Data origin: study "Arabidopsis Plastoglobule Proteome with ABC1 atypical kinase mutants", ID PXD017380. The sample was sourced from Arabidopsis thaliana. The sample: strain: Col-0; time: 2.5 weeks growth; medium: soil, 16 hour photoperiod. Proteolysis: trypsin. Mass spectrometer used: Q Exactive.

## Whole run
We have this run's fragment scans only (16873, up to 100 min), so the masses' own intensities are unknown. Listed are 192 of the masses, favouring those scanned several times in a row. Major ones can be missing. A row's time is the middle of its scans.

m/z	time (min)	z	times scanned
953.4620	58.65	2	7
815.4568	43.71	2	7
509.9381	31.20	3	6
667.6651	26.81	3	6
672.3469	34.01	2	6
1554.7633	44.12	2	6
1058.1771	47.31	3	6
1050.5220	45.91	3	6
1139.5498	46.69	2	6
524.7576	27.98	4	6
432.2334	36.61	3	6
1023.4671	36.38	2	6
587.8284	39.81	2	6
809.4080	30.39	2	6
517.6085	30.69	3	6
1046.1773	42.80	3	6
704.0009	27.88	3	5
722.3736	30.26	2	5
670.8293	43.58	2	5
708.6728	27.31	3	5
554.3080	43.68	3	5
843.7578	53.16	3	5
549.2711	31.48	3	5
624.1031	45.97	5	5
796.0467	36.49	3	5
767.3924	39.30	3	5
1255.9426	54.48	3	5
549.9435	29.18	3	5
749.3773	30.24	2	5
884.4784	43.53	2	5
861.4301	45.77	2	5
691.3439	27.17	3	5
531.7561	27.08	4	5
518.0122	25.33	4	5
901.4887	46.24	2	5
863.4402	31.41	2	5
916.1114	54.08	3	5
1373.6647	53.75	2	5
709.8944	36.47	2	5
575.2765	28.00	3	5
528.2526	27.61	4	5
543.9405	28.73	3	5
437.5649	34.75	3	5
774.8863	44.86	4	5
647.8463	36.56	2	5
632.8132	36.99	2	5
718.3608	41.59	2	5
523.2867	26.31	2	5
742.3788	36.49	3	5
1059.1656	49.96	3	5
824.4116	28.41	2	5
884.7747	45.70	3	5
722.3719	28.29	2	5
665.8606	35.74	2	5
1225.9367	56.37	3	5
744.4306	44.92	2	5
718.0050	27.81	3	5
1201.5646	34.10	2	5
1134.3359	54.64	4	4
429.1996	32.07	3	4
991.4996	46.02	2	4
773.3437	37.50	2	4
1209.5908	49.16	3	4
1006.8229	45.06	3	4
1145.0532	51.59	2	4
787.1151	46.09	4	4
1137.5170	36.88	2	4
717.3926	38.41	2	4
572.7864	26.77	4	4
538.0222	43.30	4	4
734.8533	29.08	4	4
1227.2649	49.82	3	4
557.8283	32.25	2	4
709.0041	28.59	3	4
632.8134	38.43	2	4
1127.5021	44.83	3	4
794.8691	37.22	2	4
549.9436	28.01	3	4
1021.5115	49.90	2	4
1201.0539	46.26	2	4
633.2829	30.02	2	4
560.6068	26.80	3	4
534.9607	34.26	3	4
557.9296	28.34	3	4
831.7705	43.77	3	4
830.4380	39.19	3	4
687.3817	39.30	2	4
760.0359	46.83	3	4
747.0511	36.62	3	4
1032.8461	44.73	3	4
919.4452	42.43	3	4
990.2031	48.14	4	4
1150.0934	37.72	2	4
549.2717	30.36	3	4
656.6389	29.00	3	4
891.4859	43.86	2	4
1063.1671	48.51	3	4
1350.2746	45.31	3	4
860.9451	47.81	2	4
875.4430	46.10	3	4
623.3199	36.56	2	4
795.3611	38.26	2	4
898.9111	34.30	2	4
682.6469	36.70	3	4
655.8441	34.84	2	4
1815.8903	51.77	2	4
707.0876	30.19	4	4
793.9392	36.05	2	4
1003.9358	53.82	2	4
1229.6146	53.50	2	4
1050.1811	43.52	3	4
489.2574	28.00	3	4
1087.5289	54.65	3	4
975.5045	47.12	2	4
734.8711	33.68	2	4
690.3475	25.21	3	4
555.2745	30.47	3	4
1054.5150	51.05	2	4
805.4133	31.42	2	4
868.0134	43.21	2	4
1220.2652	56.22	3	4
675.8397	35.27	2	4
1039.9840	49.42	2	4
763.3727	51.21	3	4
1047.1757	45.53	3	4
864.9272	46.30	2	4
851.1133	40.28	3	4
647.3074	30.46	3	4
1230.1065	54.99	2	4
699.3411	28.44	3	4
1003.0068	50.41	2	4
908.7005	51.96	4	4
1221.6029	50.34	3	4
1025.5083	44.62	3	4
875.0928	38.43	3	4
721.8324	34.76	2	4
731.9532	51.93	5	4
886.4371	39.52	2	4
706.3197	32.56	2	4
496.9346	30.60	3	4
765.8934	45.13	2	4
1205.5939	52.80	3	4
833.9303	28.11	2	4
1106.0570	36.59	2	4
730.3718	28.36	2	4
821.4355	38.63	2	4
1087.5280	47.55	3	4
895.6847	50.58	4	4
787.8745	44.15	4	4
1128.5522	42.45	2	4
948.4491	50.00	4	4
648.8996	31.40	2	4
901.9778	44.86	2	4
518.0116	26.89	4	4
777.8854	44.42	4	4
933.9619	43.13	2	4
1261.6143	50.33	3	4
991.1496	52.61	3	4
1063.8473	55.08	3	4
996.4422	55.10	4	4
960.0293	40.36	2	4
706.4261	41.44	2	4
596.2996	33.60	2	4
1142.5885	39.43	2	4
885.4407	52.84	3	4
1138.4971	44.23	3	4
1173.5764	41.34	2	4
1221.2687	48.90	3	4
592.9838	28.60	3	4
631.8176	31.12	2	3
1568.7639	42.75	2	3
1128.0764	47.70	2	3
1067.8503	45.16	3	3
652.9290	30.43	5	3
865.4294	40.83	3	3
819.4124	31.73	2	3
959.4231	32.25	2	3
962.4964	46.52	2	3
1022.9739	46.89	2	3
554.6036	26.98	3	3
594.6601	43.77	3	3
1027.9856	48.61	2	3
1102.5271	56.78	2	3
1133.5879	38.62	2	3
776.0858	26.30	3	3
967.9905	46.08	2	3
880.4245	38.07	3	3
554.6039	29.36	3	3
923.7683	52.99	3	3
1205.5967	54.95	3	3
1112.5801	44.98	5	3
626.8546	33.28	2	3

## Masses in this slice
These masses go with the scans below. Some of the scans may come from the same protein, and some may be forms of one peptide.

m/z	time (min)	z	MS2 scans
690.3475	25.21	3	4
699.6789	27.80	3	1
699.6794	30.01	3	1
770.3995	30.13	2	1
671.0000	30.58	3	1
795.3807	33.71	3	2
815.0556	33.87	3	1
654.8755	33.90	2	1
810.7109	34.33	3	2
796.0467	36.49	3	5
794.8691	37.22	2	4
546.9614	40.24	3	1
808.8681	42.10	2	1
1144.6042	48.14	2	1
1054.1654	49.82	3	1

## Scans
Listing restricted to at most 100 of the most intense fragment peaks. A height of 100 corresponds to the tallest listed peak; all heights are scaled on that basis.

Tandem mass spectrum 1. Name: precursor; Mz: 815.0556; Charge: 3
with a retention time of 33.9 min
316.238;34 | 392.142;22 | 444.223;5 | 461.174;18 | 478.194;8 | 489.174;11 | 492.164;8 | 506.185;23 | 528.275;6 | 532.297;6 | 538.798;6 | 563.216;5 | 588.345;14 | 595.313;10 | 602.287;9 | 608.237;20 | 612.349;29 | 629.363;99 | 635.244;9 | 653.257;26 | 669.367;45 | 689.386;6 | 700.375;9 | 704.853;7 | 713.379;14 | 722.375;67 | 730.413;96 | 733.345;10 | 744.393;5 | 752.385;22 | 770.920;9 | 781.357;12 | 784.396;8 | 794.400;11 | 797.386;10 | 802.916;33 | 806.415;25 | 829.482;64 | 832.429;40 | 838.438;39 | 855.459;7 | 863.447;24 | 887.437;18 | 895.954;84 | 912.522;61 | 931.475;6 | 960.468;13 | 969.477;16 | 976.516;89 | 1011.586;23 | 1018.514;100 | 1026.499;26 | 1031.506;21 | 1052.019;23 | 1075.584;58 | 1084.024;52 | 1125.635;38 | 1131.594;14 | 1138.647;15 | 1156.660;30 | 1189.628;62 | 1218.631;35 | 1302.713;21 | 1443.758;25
What each peak is:
m/z 588.35: y5
m/z 689.39: y6 +T
m/z 976.52: y8 +M[Carbamidomethyl]V
m/z 1075.58: y9 +V
m/z 1189.63: y10 +N
m/z 595.31: y10++
m/z 1302.71: y11 +L
m/z 752.39: y13++ +SN
m/z 802.92: y14++ +T
m/z 838.44: y15++ +A
m/z 895.95: y16++ +D
m/z 969.48: y17++ +F
m/z 1026.50: y18++ +N
m/z 1084.02: y19++ +D
m/z 392.14: b3 +FED
m/z 506.19: b4 +N
m/z 653.26: b5 +F
m/z 700.38: y12-NH3++
m/z 794.40: y14-NH3++
m/z 887.44: y16-NH3++
m/z 960.47: y17-H2O++
m/z 635.24: b5-H2O
m/z 478.19: a4
Leading candidate: FEDNFDATSNLNVM[Carbamidomethyl]VTPTDKK (about even); or FEDNFDATSNLNVMVTPTDK[Carbamidomethyl]K (less likely)
The peaks do not settle the modification site.
Protein: Oxygen-evolving enhancer protein 2-1, chloroplastic (PSBP1, Q42029), if the peptide is right

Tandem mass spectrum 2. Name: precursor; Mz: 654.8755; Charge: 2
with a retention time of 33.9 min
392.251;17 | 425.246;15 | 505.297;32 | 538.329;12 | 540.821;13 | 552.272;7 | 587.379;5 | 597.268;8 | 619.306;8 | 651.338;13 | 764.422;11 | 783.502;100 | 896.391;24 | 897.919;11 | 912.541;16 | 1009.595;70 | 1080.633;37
What each peak is:
m/z 587.38: y5
m/z 783.50: y7 +PV
m/z 392.25: y7++
m/z 912.54: y8 +E
m/z 1009.60: y9 +P
m/z 505.30: y9++
m/z 1080.63: y10 +A
m/z 540.82: y10++
m/z 538.33: int. PVEVI
m/z 651.34: int. PEPVEV
Leading candidate: VEAPEPVEVIVK (highly likely)
Protein: Light-harvesting complex-like protein 3 isotype 1, chloroplastic (LIL3.1, Q9SYX1)

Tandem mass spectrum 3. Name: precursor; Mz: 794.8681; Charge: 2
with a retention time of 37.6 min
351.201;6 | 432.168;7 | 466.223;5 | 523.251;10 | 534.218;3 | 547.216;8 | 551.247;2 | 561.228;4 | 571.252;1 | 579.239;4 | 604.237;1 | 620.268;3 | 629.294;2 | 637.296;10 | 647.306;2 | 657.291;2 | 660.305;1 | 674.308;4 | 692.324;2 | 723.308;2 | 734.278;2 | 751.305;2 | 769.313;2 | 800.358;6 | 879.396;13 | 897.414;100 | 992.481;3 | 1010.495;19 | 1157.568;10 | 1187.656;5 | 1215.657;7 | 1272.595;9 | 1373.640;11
What each peak is:
m/z 351.20: y3 +GFK
m/z 466.22: y4 +D
m/z 523.25: y5 +G
m/z 637.30: y6 +N
m/z 800.36: y7 +Y
m/z 897.41: y8 +P
m/z 1010.50: y9 +L
m/z 1157.57: y10 +F
m/z 1272.60: y11 +D
m/z 1373.64: y12 +T
m/z 432.17: b4
m/z 579.24: b5 +F
m/z 692.32: b6 +L
m/z 620.27: y6-NH3
m/z 879.40: y8-H2O
m/z 992.48: y9-H2O
m/z 561.23: b5-H2O
m/z 674.31: b6-H2O
m/z 551.25: a5
m/z 547.22: int. PYNGD
m/z 604.24: int. PYNGDG
Leading candidate: TNTDFLPYNGDGFK (almost certain)
Protein: Oxygen-evolving enhancer protein 2-1, chloroplastic (PSBP1, Q42029)

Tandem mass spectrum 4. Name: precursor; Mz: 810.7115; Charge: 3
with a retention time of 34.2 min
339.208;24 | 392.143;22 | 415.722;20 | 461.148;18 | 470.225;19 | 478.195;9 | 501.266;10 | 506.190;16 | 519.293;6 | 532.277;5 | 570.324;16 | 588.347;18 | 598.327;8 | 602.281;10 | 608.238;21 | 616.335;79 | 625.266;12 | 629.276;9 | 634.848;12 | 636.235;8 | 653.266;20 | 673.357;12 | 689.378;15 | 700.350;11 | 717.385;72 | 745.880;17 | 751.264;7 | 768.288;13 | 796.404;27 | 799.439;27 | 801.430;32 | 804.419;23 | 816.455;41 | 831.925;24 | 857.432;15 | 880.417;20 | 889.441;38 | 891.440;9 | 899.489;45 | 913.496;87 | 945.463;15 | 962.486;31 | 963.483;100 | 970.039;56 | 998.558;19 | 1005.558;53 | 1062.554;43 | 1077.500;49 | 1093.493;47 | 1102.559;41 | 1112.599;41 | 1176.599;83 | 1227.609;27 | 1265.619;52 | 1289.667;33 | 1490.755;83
What each peak is:
m/z 616.34: y5
m/z 717.39: y6 +T
m/z 816.46: y7 +V
m/z 963.48: y8 +M[Oxidation]
m/z 1062.55: y9 +V
m/z 1176.60: y10 +N
m/z 1289.67: y11 +L
m/z 1490.76: y13 +SN
m/z 745.88: y13++
m/z 796.40: y14++ +T
m/z 831.93: y15++ +A
m/z 889.44: y16++ +D
m/z 1077.50: y19++ +DNF
m/z 392.14: b3 +FED
m/z 506.19: b4 +N
m/z 653.27: b5 +F
m/z 768.29: b6 +D
m/z 501.27: y4-H2O
m/z 598.33: y5-H2O
m/z 700.35: y6-NH3
m/z 899.49: y8-CH4SO
m/z 945.46: y8-H2O
m/z 998.56: y9-CH4SO
m/z 1112.60: y10-CH4SO
m/z 880.42: y16-H2O++
m/z 636.24: b5-NH3
m/z 751.26: b6-NH3
m/z 478.20: a4
m/z 625.27: a5
m/z 470.23: int. PT[Formyl]DK
Leading candidate: FEDNFDATSNLNVM[Oxidation]VTPT[Formyl]DKK (more likely than not); or FEDNFDATSNLNVM[Oxidation]VT[Formyl]PTDKK (less likely)
The peaks do not settle the modification site.
Protein: Oxygen-evolving enhancer protein 2-1, chloroplastic (PSBP1, Q42029)

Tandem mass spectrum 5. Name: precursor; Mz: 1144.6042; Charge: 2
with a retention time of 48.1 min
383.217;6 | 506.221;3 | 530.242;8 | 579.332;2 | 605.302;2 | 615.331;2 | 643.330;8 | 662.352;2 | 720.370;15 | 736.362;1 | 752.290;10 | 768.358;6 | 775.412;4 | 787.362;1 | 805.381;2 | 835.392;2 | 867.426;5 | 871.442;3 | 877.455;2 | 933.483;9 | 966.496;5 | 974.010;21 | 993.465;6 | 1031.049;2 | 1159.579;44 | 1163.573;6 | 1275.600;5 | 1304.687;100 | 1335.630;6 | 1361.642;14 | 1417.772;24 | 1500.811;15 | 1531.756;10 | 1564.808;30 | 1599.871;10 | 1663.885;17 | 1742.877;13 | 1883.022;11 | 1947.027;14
What each peak is:
m/z 506.22: y4
m/z 768.36: y6 +YV
m/z 867.43: y7 +V
m/z 966.50: y8 +V
m/z 1304.69: y11 +PLQ
m/z 1417.77: y12 +L
m/z 1564.81: y13 +M[Oxidation]
m/z 1663.89: y14 +V
m/z 1947.03: y16 +PW
m/z 974.01: y16++
m/z 871.44: b7
m/z 1500.81: y13-CH4SO
m/z 1599.87: y14-CH4SO
m/z 1883.02: y16-CH4SO
m/z 530.24: int. PWVM[Oxidation]
m/z 643.33: int. PWVM[Oxidation]L
Leading candidate: EVLPWVM[Oxidation]LPLQVVYVDESR (almost certain)
Protein: UPF0548 protein At2g17695 (At2g17695, Q8GXB1)

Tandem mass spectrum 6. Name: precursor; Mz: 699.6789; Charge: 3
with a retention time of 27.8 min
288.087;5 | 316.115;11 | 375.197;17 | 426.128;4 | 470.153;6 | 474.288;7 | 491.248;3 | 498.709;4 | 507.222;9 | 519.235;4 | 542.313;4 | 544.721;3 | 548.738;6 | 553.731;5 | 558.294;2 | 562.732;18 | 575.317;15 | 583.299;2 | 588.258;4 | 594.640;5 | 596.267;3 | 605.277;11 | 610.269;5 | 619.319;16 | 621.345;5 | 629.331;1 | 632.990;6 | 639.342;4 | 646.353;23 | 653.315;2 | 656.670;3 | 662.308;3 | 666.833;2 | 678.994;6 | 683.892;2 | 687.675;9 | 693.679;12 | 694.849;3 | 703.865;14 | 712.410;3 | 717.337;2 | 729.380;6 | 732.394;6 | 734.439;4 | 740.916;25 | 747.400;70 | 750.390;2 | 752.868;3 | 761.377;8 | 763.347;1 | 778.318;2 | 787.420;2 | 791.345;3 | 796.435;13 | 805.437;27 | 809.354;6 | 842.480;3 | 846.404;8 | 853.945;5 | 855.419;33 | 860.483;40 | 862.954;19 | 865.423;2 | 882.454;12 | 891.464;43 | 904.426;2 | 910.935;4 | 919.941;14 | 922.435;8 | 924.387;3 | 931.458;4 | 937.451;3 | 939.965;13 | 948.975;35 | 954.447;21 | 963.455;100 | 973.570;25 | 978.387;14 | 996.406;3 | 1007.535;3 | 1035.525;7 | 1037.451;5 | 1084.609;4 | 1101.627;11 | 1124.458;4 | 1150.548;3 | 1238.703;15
What each peak is:
m/z 375.20: y4
m/z 575.32: y6 +TV
m/z 646.35: y7 +A
m/z 747.40: y8 +T
m/z 860.48: y9 +I
m/z 973.57: y10 +L
m/z 1101.63: y11 +Q
m/z 1238.70: y12 +H
m/z 683.89: y13++ +K
m/z 712.41: y14++ +G
m/z 740.92: y15++ +G
m/z 805.44: y16++ +E
m/z 862.95: y17++ +D
m/z 891.46: y18++ +G
m/z 594.64: y18+++
m/z 948.98: y19++ +D
m/z 632.99: y19+++
m/z 656.67: y20+++ +A
m/z 316.12: b3 +[Formyl]-TAD
m/z 996.41: b10
m/z 498.71: b10++
m/z 1124.46: b11 +Q
m/z 562.73: b11++
m/z 558.29: y6-NH3
m/z 629.33: y7-NH3
m/z 729.38: y8-H2O
m/z 842.48: y9-H2O
m/z 1084.61: y11-NH3
m/z 542.31: y11-H2O++
m/z 732.39: y15-NH3++
m/z 796.44: y16-H2O++
m/z 853.95: y17-H2O++
m/z 882.45: y18-H2O++
m/z 939.97: y19-H2O++
m/z 470.15: b5-H2O
m/z 978.39: b10-H2O
m/z 553.73: b11-H2O++
m/z 610.27: b12-H2O++
m/z 717.34: b14-H2O++
m/z 752.87: b15-H2O++
m/z 693.68: parent-H2O+++
Leading candidate: [Formyl]-TADGDEGGKHQLITATVNGGK (about even); or T[Formyl]ADGDEGGKHQLITATVNGGK (less likely)
The peaks do not settle the modification site.
Protein: Oxygen-evolving enhancer protein 2-1, chloroplastic (PSBP1, Q42029) (or a close relative)

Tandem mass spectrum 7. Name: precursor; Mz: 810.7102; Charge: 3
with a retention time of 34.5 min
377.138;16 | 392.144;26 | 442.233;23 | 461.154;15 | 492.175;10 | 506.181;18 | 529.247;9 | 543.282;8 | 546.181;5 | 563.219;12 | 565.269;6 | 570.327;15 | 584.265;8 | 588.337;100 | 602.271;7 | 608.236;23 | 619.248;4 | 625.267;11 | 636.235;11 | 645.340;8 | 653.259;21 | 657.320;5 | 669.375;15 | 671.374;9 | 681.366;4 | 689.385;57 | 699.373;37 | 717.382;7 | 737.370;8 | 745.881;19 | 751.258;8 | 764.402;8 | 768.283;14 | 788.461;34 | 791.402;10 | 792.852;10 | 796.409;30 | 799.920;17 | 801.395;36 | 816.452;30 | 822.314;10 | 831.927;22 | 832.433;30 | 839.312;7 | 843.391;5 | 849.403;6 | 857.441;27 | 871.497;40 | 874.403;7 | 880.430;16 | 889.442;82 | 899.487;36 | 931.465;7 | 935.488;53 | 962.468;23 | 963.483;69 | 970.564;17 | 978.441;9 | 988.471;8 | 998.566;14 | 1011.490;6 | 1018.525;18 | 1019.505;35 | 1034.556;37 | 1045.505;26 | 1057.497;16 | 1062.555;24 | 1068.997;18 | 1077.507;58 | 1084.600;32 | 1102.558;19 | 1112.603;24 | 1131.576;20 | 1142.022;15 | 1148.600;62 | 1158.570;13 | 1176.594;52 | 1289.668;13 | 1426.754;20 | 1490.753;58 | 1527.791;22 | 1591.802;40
What each peak is:
m/z 588.34: y5
m/z 689.39: y6 +T
m/z 788.46: y7 +V
m/z 935.49: y8 +M[Oxidation]
m/z 1034.56: y9 +V
m/z 1148.60: y10 +N
m/z 1490.75: y13 +S[Formyl]NL
m/z 745.88: y13++
m/z 1591.80: y14 +T
m/z 796.41: y14++
m/z 831.93: y15++ +A
m/z 889.44: y16++ +D
m/z 1077.51: y19++ +DNF
m/z 1142.02: y20++ +E
m/z 392.14: b3 +FED
m/z 653.26: b5 +NF
m/z 768.28: b6 +D
m/z 839.31: b7 +A
m/z 570.33: y5-H2O
m/z 671.37: y6-H2O
m/z 970.56: y9-CH4SO
m/z 1084.60: y10-CH4SO
m/z 1131.58: y10-NH3
m/z 1426.75: y13-CH4SO
m/z 737.37: y13-NH3++
m/z 764.40: y14-CH4SO++
m/z 799.92: y15-CH4SO++
m/z 857.44: y16-CH4SO++
m/z 880.43: y16-H2O++
m/z 1011.49: y18-NH3++
m/z 1045.51: y19-CH4SO++
m/z 1069.00: y19-NH3++
m/z 636.24: b5-NH3
m/z 751.26: b6-NH3
m/z 625.27: a5
m/z 442.23: int. PTDK
m/z 492.18: int. DNFD
m/z 832.43: y15++ isotope
Leading candidate: FEDNFDATS[Formyl]NLNVM[Oxidation]VTPTDKK (more likely than not)
Protein: Oxygen-evolving enhancer protein 2-1, chloroplastic (PSBP1, Q42029), if the peptide is right

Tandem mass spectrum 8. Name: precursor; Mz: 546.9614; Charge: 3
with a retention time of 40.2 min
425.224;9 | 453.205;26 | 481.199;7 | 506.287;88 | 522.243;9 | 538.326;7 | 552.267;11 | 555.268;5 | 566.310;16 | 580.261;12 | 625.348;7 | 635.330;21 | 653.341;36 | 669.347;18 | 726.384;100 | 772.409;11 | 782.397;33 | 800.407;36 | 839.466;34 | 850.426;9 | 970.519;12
What each peak is:
m/z 726.38: y6
m/z 839.47: y7 +L
m/z 566.31: b5
m/z 653.34: b6 +S
m/z 800.41: b7 +F
m/z 970.52: b9 +LG
m/z 635.33: b6-H2O
m/z 782.40: b7-H2O
m/z 625.35: a6
m/z 772.41: a7
Leading candidate: PAHFLSFLGYPYVK (highly likely)
Protein: UPF0548 protein At2g17695 (At2g17695, Q8GXB1)

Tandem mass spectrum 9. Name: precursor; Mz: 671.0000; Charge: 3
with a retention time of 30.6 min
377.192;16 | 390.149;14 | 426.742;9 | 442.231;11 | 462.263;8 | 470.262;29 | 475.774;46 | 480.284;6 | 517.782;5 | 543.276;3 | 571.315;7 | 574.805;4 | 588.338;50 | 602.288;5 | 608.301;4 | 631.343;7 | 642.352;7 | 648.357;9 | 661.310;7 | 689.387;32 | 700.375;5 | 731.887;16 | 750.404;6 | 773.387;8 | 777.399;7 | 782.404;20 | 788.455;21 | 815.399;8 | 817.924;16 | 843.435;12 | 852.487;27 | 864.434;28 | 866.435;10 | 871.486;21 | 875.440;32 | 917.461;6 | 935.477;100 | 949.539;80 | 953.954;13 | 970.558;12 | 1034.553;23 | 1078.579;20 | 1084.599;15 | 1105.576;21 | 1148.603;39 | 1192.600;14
What each peak is:
m/z 588.34: y5
m/z 689.39: y6 +T
m/z 788.46: y7 +V
m/z 935.48: y8 +M[Oxidation]
m/z 1034.55: y9 +V
m/z 517.78: y9++
m/z 1148.60: y10 +N
m/z 574.81: y10++
m/z 631.34: y11++ +L
m/z 731.89: y13++ +SN
m/z 782.40: y14++ +T
m/z 817.92: y15++ +A
m/z 875.44: y16++ +D
m/z 571.32: y5-NH3
m/z 871.49: y8-CH4SO
m/z 917.46: y8-H2O
m/z 970.56: y9-CH4SO
m/z 1084.60: y10-CH4SO
m/z 750.40: y14-CH4SO++
m/z 843.44: y16-CH4SO++
m/z 866.44: y16-H2O++
m/z 442.23: int. PTDK
Leading candidate: NFDATSNLNVM[Oxidation]VTPTDKK (almost certain)
Protein: Oxygen-evolving enhancer protein 2-1, chloroplastic (PSBP1, Q42029)

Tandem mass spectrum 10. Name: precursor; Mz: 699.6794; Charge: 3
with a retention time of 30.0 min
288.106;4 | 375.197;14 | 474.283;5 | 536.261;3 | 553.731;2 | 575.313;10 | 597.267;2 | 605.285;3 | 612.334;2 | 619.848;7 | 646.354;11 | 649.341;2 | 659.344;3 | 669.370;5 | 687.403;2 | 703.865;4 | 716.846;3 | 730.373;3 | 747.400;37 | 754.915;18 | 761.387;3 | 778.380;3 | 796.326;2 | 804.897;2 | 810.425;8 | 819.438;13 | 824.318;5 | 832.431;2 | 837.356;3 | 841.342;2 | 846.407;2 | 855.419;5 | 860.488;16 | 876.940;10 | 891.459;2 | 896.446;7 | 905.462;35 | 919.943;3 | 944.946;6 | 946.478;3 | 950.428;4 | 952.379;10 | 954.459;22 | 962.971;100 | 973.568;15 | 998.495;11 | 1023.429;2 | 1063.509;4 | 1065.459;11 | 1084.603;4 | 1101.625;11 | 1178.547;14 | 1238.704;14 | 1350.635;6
What each peak is:
m/z 375.20: y4
m/z 575.31: y6 +TV
m/z 646.35: y7 +A
m/z 747.40: y8 +T
m/z 860.49: y9 +I
m/z 973.57: y10 +L
m/z 1101.63: y11 +Q
m/z 1238.70: y12 +H
m/z 619.85: y12++
m/z 754.92: y15++ +GGK[Formyl]
m/z 819.44: y16++ +E
m/z 876.94: y17++ +D
m/z 905.46: y18++ +G
m/z 962.97: y19++ +D
m/z 998.50: y20++ +A
m/z 1350.64: b13
m/z 730.37: y8-NH3
m/z 1084.60: y11-NH3
m/z 810.43: y16-H2O++
m/z 896.45: y18-H2O++
m/z 954.46: y19-NH3++
m/z 841.34: b9-H2O
m/z 553.73: b11-H2O++
Leading candidate: TADGDEGGK[Formyl]HQLITATVNGGK (highly likely)
Protein: Oxygen-evolving enhancer protein 2-1, chloroplastic (PSBP1, Q42029) (or a close relative)

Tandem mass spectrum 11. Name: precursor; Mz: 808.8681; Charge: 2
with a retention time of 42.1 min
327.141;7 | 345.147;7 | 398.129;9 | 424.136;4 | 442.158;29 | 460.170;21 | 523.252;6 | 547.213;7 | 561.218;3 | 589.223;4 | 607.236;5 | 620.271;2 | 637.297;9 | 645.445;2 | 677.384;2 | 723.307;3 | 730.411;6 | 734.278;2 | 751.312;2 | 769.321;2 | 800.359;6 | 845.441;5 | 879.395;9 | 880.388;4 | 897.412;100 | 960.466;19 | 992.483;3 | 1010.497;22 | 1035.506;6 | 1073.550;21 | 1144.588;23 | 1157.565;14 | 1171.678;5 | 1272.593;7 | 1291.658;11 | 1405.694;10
Against scan 3, this peptide measures about 28.00 Da heavier. Shared peaks include that scan's y5, y6, y7, y8, y9, y10 and y11. Moved by the same mass: scan 3's b4 to 460.17, b5 to 607.24.
What each peak is:
m/z 523.25: y5
m/z 637.30: y6 +N
m/z 800.36: y7 +Y
m/z 897.41: y8 +P
m/z 1010.50: y9 +L
m/z 1157.57: y10 +F
m/z 1272.59: y11 +D
m/z 460.17: b4
m/z 607.24: b5 +F
m/z 620.27: y6-NH3
m/z 879.40: y8-H2O
m/z 880.39: y8-NH3
m/z 992.48: y9-H2O
m/z 442.16: b4-H2O
m/z 589.22: b5-H2O
m/z 547.21: int. PYNGD
Leading candidate: [Formyl]-TNTDFLPYNGDGFK (more likely than not)
Protein: Oxygen-evolving enhancer protein 2-1, chloroplastic (PSBP1, Q42029), if the peptide is right

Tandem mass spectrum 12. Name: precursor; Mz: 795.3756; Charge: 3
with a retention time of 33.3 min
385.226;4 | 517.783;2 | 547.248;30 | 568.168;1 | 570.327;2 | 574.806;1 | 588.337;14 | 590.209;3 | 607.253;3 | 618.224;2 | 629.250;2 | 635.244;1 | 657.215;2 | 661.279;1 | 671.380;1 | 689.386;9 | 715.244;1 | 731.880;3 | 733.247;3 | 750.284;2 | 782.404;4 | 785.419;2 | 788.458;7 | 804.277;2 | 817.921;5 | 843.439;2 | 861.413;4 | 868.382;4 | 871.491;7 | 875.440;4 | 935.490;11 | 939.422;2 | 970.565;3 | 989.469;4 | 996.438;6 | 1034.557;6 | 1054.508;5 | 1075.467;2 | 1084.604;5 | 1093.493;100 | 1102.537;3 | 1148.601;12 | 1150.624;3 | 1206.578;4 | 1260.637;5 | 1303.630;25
Relative to scan 9, this peptide measures about 373.13 Da heavier. Recurring here: scan 9's y9, y9++, y10, y10++, y13++, y14++, y15++ and y16++.
What each peak is:
m/z 588.34: y5
m/z 689.39: y6 +T
m/z 788.46: y7 +V
m/z 935.49: y8 +M[Oxidation]
m/z 1034.56: y9 +V
m/z 517.78: y9++
m/z 1148.60: y10 +N
m/z 574.81: y10++
m/z 731.88: y13++ +SNL
m/z 782.40: y14++ +T
m/z 817.92: y15++ +A
m/z 875.44: y16++ +D
m/z 1054.51: y19++ +D[Dehydrated]NF
m/z 635.24: b5
m/z 750.28: b6 +D
m/z 570.33: y5-H2O
m/z 671.38: y6-H2O
m/z 871.49: y8-CH4SO
m/z 970.57: y9-CH4SO
m/z 1084.60: y10-CH4SO
m/z 843.44: y16-CH4SO++
m/z 618.22: b5-NH3
m/z 733.25: b6-NH3
m/z 804.28: b7-NH3
m/z 607.25: a5
Leading candidate: FED[Dehydrated]NFDATSNLNVM[Oxidation]VTPTDKK (highly likely)
Protein: Oxygen-evolving enhancer protein 2-1, chloroplastic (PSBP1, Q42029)

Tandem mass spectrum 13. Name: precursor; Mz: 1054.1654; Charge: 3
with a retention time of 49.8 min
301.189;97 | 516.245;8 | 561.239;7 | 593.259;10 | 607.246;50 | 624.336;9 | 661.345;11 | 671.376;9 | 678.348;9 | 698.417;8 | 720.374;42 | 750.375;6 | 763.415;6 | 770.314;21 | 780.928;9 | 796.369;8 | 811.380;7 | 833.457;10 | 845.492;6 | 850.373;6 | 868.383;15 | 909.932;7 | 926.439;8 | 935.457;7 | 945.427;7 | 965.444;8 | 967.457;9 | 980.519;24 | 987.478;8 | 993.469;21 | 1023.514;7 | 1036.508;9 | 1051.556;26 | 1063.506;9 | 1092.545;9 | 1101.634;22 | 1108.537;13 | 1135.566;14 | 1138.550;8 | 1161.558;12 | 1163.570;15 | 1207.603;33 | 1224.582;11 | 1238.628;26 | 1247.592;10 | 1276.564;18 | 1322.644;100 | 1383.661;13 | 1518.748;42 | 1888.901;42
What each peak is: -
Leading candidate: no peptide assigned

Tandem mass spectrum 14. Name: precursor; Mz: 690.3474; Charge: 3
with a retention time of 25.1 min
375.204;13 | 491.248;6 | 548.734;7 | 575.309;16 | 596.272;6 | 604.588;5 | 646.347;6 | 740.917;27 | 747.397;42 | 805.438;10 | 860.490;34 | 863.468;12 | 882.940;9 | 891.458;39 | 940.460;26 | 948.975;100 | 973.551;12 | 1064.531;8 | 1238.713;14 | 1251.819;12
Relative to scan 10, the neutral mass is about 28.00 Da lighter. Recurring here: scan 10's y4, y6, y7, y8, y9 and y10. Moved by the same mass, divided by the ion's charge: that scan's y15++ to 740.92, y16++ to 805.44, y18++ to 891.46, y19++ to 948.98.
What each peak is:
m/z 375.20: y4
m/z 575.31: y6 +TV
m/z 646.35: y7 +A
m/z 747.40: y8 +T
m/z 860.49: y9 +I
m/z 973.55: y10 +L
m/z 740.92: y15++
m/z 805.44: y16++ +E
m/z 891.46: y18++ +GD
m/z 948.98: y19++ +D
m/z 548.73: b11++
m/z 882.94: y18-NH3++
m/z 940.46: y19-NH3++
m/z 596.27: b12-H2O++
Leading candidate: TADGDEGGKHQLITATVNGGK (almost certain)
Protein: Oxygen-evolving enhancer protein 2-1, chloroplastic (PSBP1, Q42029) (or a close relative)

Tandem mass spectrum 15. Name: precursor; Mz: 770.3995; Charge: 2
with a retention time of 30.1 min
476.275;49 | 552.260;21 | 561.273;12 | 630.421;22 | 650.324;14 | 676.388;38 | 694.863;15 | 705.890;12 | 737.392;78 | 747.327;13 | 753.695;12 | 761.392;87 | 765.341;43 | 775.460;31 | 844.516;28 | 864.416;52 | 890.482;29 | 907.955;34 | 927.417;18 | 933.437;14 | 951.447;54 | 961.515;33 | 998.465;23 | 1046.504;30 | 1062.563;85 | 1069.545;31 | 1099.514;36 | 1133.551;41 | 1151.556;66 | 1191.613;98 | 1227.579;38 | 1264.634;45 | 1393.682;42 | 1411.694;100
What each peak is:
m/z 476.28: y4
m/z 676.39: y6 +SI
m/z 775.46: y7 +V
m/z 890.48: y8 +D
m/z 961.52: y9 +A
m/z 1062.56: y10 +T
m/z 1191.61: y11 +E
m/z 1411.69: y13 +GY
m/z 650.32: b6
m/z 765.34: b7 +D
m/z 864.42: b8 +V
m/z 951.45: b9 +S
m/z 1151.56: b11 +IS
m/z 1264.63: b12 +L
m/z 1393.68: b13 +E
m/z 561.27: b5-H2O
m/z 747.33: b7-H2O
m/z 933.44: b9-H2O
m/z 1046.50: b10-H2O
m/z 1133.55: b11-H2O
m/z 761.39: parent-H2O++
Leading candidate: KGYETADVSISLEK (almost certain)
Protein: Probable inactive shikimate kinase like 1, chloroplastic (SKL1, Q9LW20)

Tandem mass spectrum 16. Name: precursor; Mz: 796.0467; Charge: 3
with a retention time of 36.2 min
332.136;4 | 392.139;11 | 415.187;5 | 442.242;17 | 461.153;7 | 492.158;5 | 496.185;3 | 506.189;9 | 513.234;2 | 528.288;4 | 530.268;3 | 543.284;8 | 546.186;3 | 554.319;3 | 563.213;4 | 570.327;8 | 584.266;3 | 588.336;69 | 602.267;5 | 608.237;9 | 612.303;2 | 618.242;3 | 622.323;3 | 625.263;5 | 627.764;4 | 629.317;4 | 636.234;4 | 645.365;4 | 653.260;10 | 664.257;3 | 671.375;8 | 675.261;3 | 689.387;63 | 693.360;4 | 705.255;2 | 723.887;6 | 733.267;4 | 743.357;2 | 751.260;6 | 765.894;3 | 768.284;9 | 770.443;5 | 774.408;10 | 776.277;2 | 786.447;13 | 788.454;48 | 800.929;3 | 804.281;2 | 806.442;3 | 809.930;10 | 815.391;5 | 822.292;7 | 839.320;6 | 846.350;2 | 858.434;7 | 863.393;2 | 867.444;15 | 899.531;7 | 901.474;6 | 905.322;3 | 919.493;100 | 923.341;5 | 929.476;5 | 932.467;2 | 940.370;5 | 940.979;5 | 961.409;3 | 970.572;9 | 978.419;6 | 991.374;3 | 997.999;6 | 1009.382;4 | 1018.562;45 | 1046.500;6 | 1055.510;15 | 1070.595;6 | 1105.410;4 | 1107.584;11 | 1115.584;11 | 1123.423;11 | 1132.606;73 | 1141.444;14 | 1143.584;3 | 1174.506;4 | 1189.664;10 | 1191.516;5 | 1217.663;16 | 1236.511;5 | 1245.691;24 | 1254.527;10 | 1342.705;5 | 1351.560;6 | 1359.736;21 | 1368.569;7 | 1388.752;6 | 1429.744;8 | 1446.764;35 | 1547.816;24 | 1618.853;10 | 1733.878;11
Relative to scan 12, the neutral mass is about 2.01 Da heavier. Shared peaks include scan 12's y5, y6 and y7. Shifted by that mass, divided by the ion's charge: that scan's y19++ to 1055.51.
What each peak is:
m/z 588.34: y5
m/z 689.39: y6 +T
m/z 788.45: y7 +V
m/z 919.49: y8 +M
m/z 1018.56: y9 +V
m/z 1132.61: y10 +N
m/z 1245.69: y11 +L
m/z 1359.74: y12 +N
m/z 1446.76: y13 +S
m/z 723.89: y13++
m/z 1547.82: y14 +T
m/z 774.41: y14++
m/z 1618.85: y15 +A
m/z 809.93: y15++
m/z 1733.88: y16 +D
m/z 867.44: y16++
m/z 940.98: y17++ +F
m/z 998.00: y18++ +N
m/z 1055.51: y19++ +D
m/z 506.19: b4
m/z 653.26: b5 +F
m/z 768.28: b6 +D
m/z 839.32: b7 +A
m/z 940.37: b8 +T
m/z 1141.44: b10 +SN
m/z 1254.53: b11 +L
m/z 1368.57: b12 +N
m/z 570.33: y5-H2O
m/z 671.38: y6-H2O
m/z 770.44: y7-H2O
m/z 901.47: y8-H2O
m/z 1115.58: y10-NH3
m/z 1342.71: y12-NH3
m/z 1429.74: y13-NH3
m/z 765.89: y14-NH3++
m/z 800.93: y15-H2O++
m/z 858.43: y16-H2O++
m/z 932.47: y17-NH3++
m/z 1046.50: y19-H2O++
m/z 636.23: b5-NH3
m/z 751.26: b6-NH3
m/z 822.29: b7-NH3
m/z 923.34: b8-NH3
m/z 1009.38: b9-H2O
m/z 1236.51: b11-H2O
m/z 1351.56: b12-NH3
m/z 625.26: a5
Leading candidate: FEDNFDATSNLNVMVTPTDKK (almost certain)
Protein: Oxygen-evolving enhancer protein 2-1, chloroplastic (PSBP1, Q42029)

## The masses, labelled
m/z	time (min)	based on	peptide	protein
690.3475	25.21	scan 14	TADGDEGGKHQLITATVNGGK	PSBP1 (or a close relative)
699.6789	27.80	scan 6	[Formyl]-TADGDEGGKHQLITATVNGGK (site uncertain)	PSBP1 (or a close relative)
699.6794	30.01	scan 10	TADGDEGGK[Formyl]HQLITATVNGGK	PSBP1 (or a close relative)
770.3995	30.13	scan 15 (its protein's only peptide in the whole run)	KGYETADVSISLEK	SKL1 (rests on one peptide)
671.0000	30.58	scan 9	NFDATSNLNVM[Oxidation]VTPTDKK	PSBP1
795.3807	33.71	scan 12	FED[Dehydrated]NFDATSNLNVM[Oxidation]VTPTDKK	PSBP1
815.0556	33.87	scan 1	FEDNFDATSNLNVM[Carbamidomethyl]VTPTDKK (uncertain)	PSBP1, if the peptide is right
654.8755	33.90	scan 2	VEAPEPVEVIVK	LIL3.1
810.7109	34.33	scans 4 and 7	FEDNFDATS[Formyl]NLNVM[Oxidation]VTPTDKK (uncertain)	PSBP1, if the peptide is right
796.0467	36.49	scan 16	FEDNFDATSNLNVMVTPTDKK	PSBP1
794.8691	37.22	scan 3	TNTDFLPYNGDGFK	PSBP1
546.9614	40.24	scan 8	PAHFLSFLGYPYVK	At2g17695
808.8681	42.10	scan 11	[Formyl]-TNTDFLPYNGDGFK (uncertain)	PSBP1, if the peptide is right
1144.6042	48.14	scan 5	EVLPWVM[Oxidation]LPLQVVYVDESR	At2g17695
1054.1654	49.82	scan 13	unknown	-

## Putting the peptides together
- Scans 3, 4, 6, 9, 10, 12, 14 and 16: 4 peptides of Oxygen-evolving enhancer protein 2-1, chloroplastic (PSBP1, Q42029). These scans cover residues 91-104, 126-146 and 212-232 of its 263 residues. 1 of the peptides could also come from a close relative. Scans 1, 7 and 11 may belong here too.
- Scans 5 and 8: 2 peptides of UPF0548 protein At2g17695 (At2g17695, Q8GXB1). These scans cover residues 106-124 and 171-184 of its 205 residues.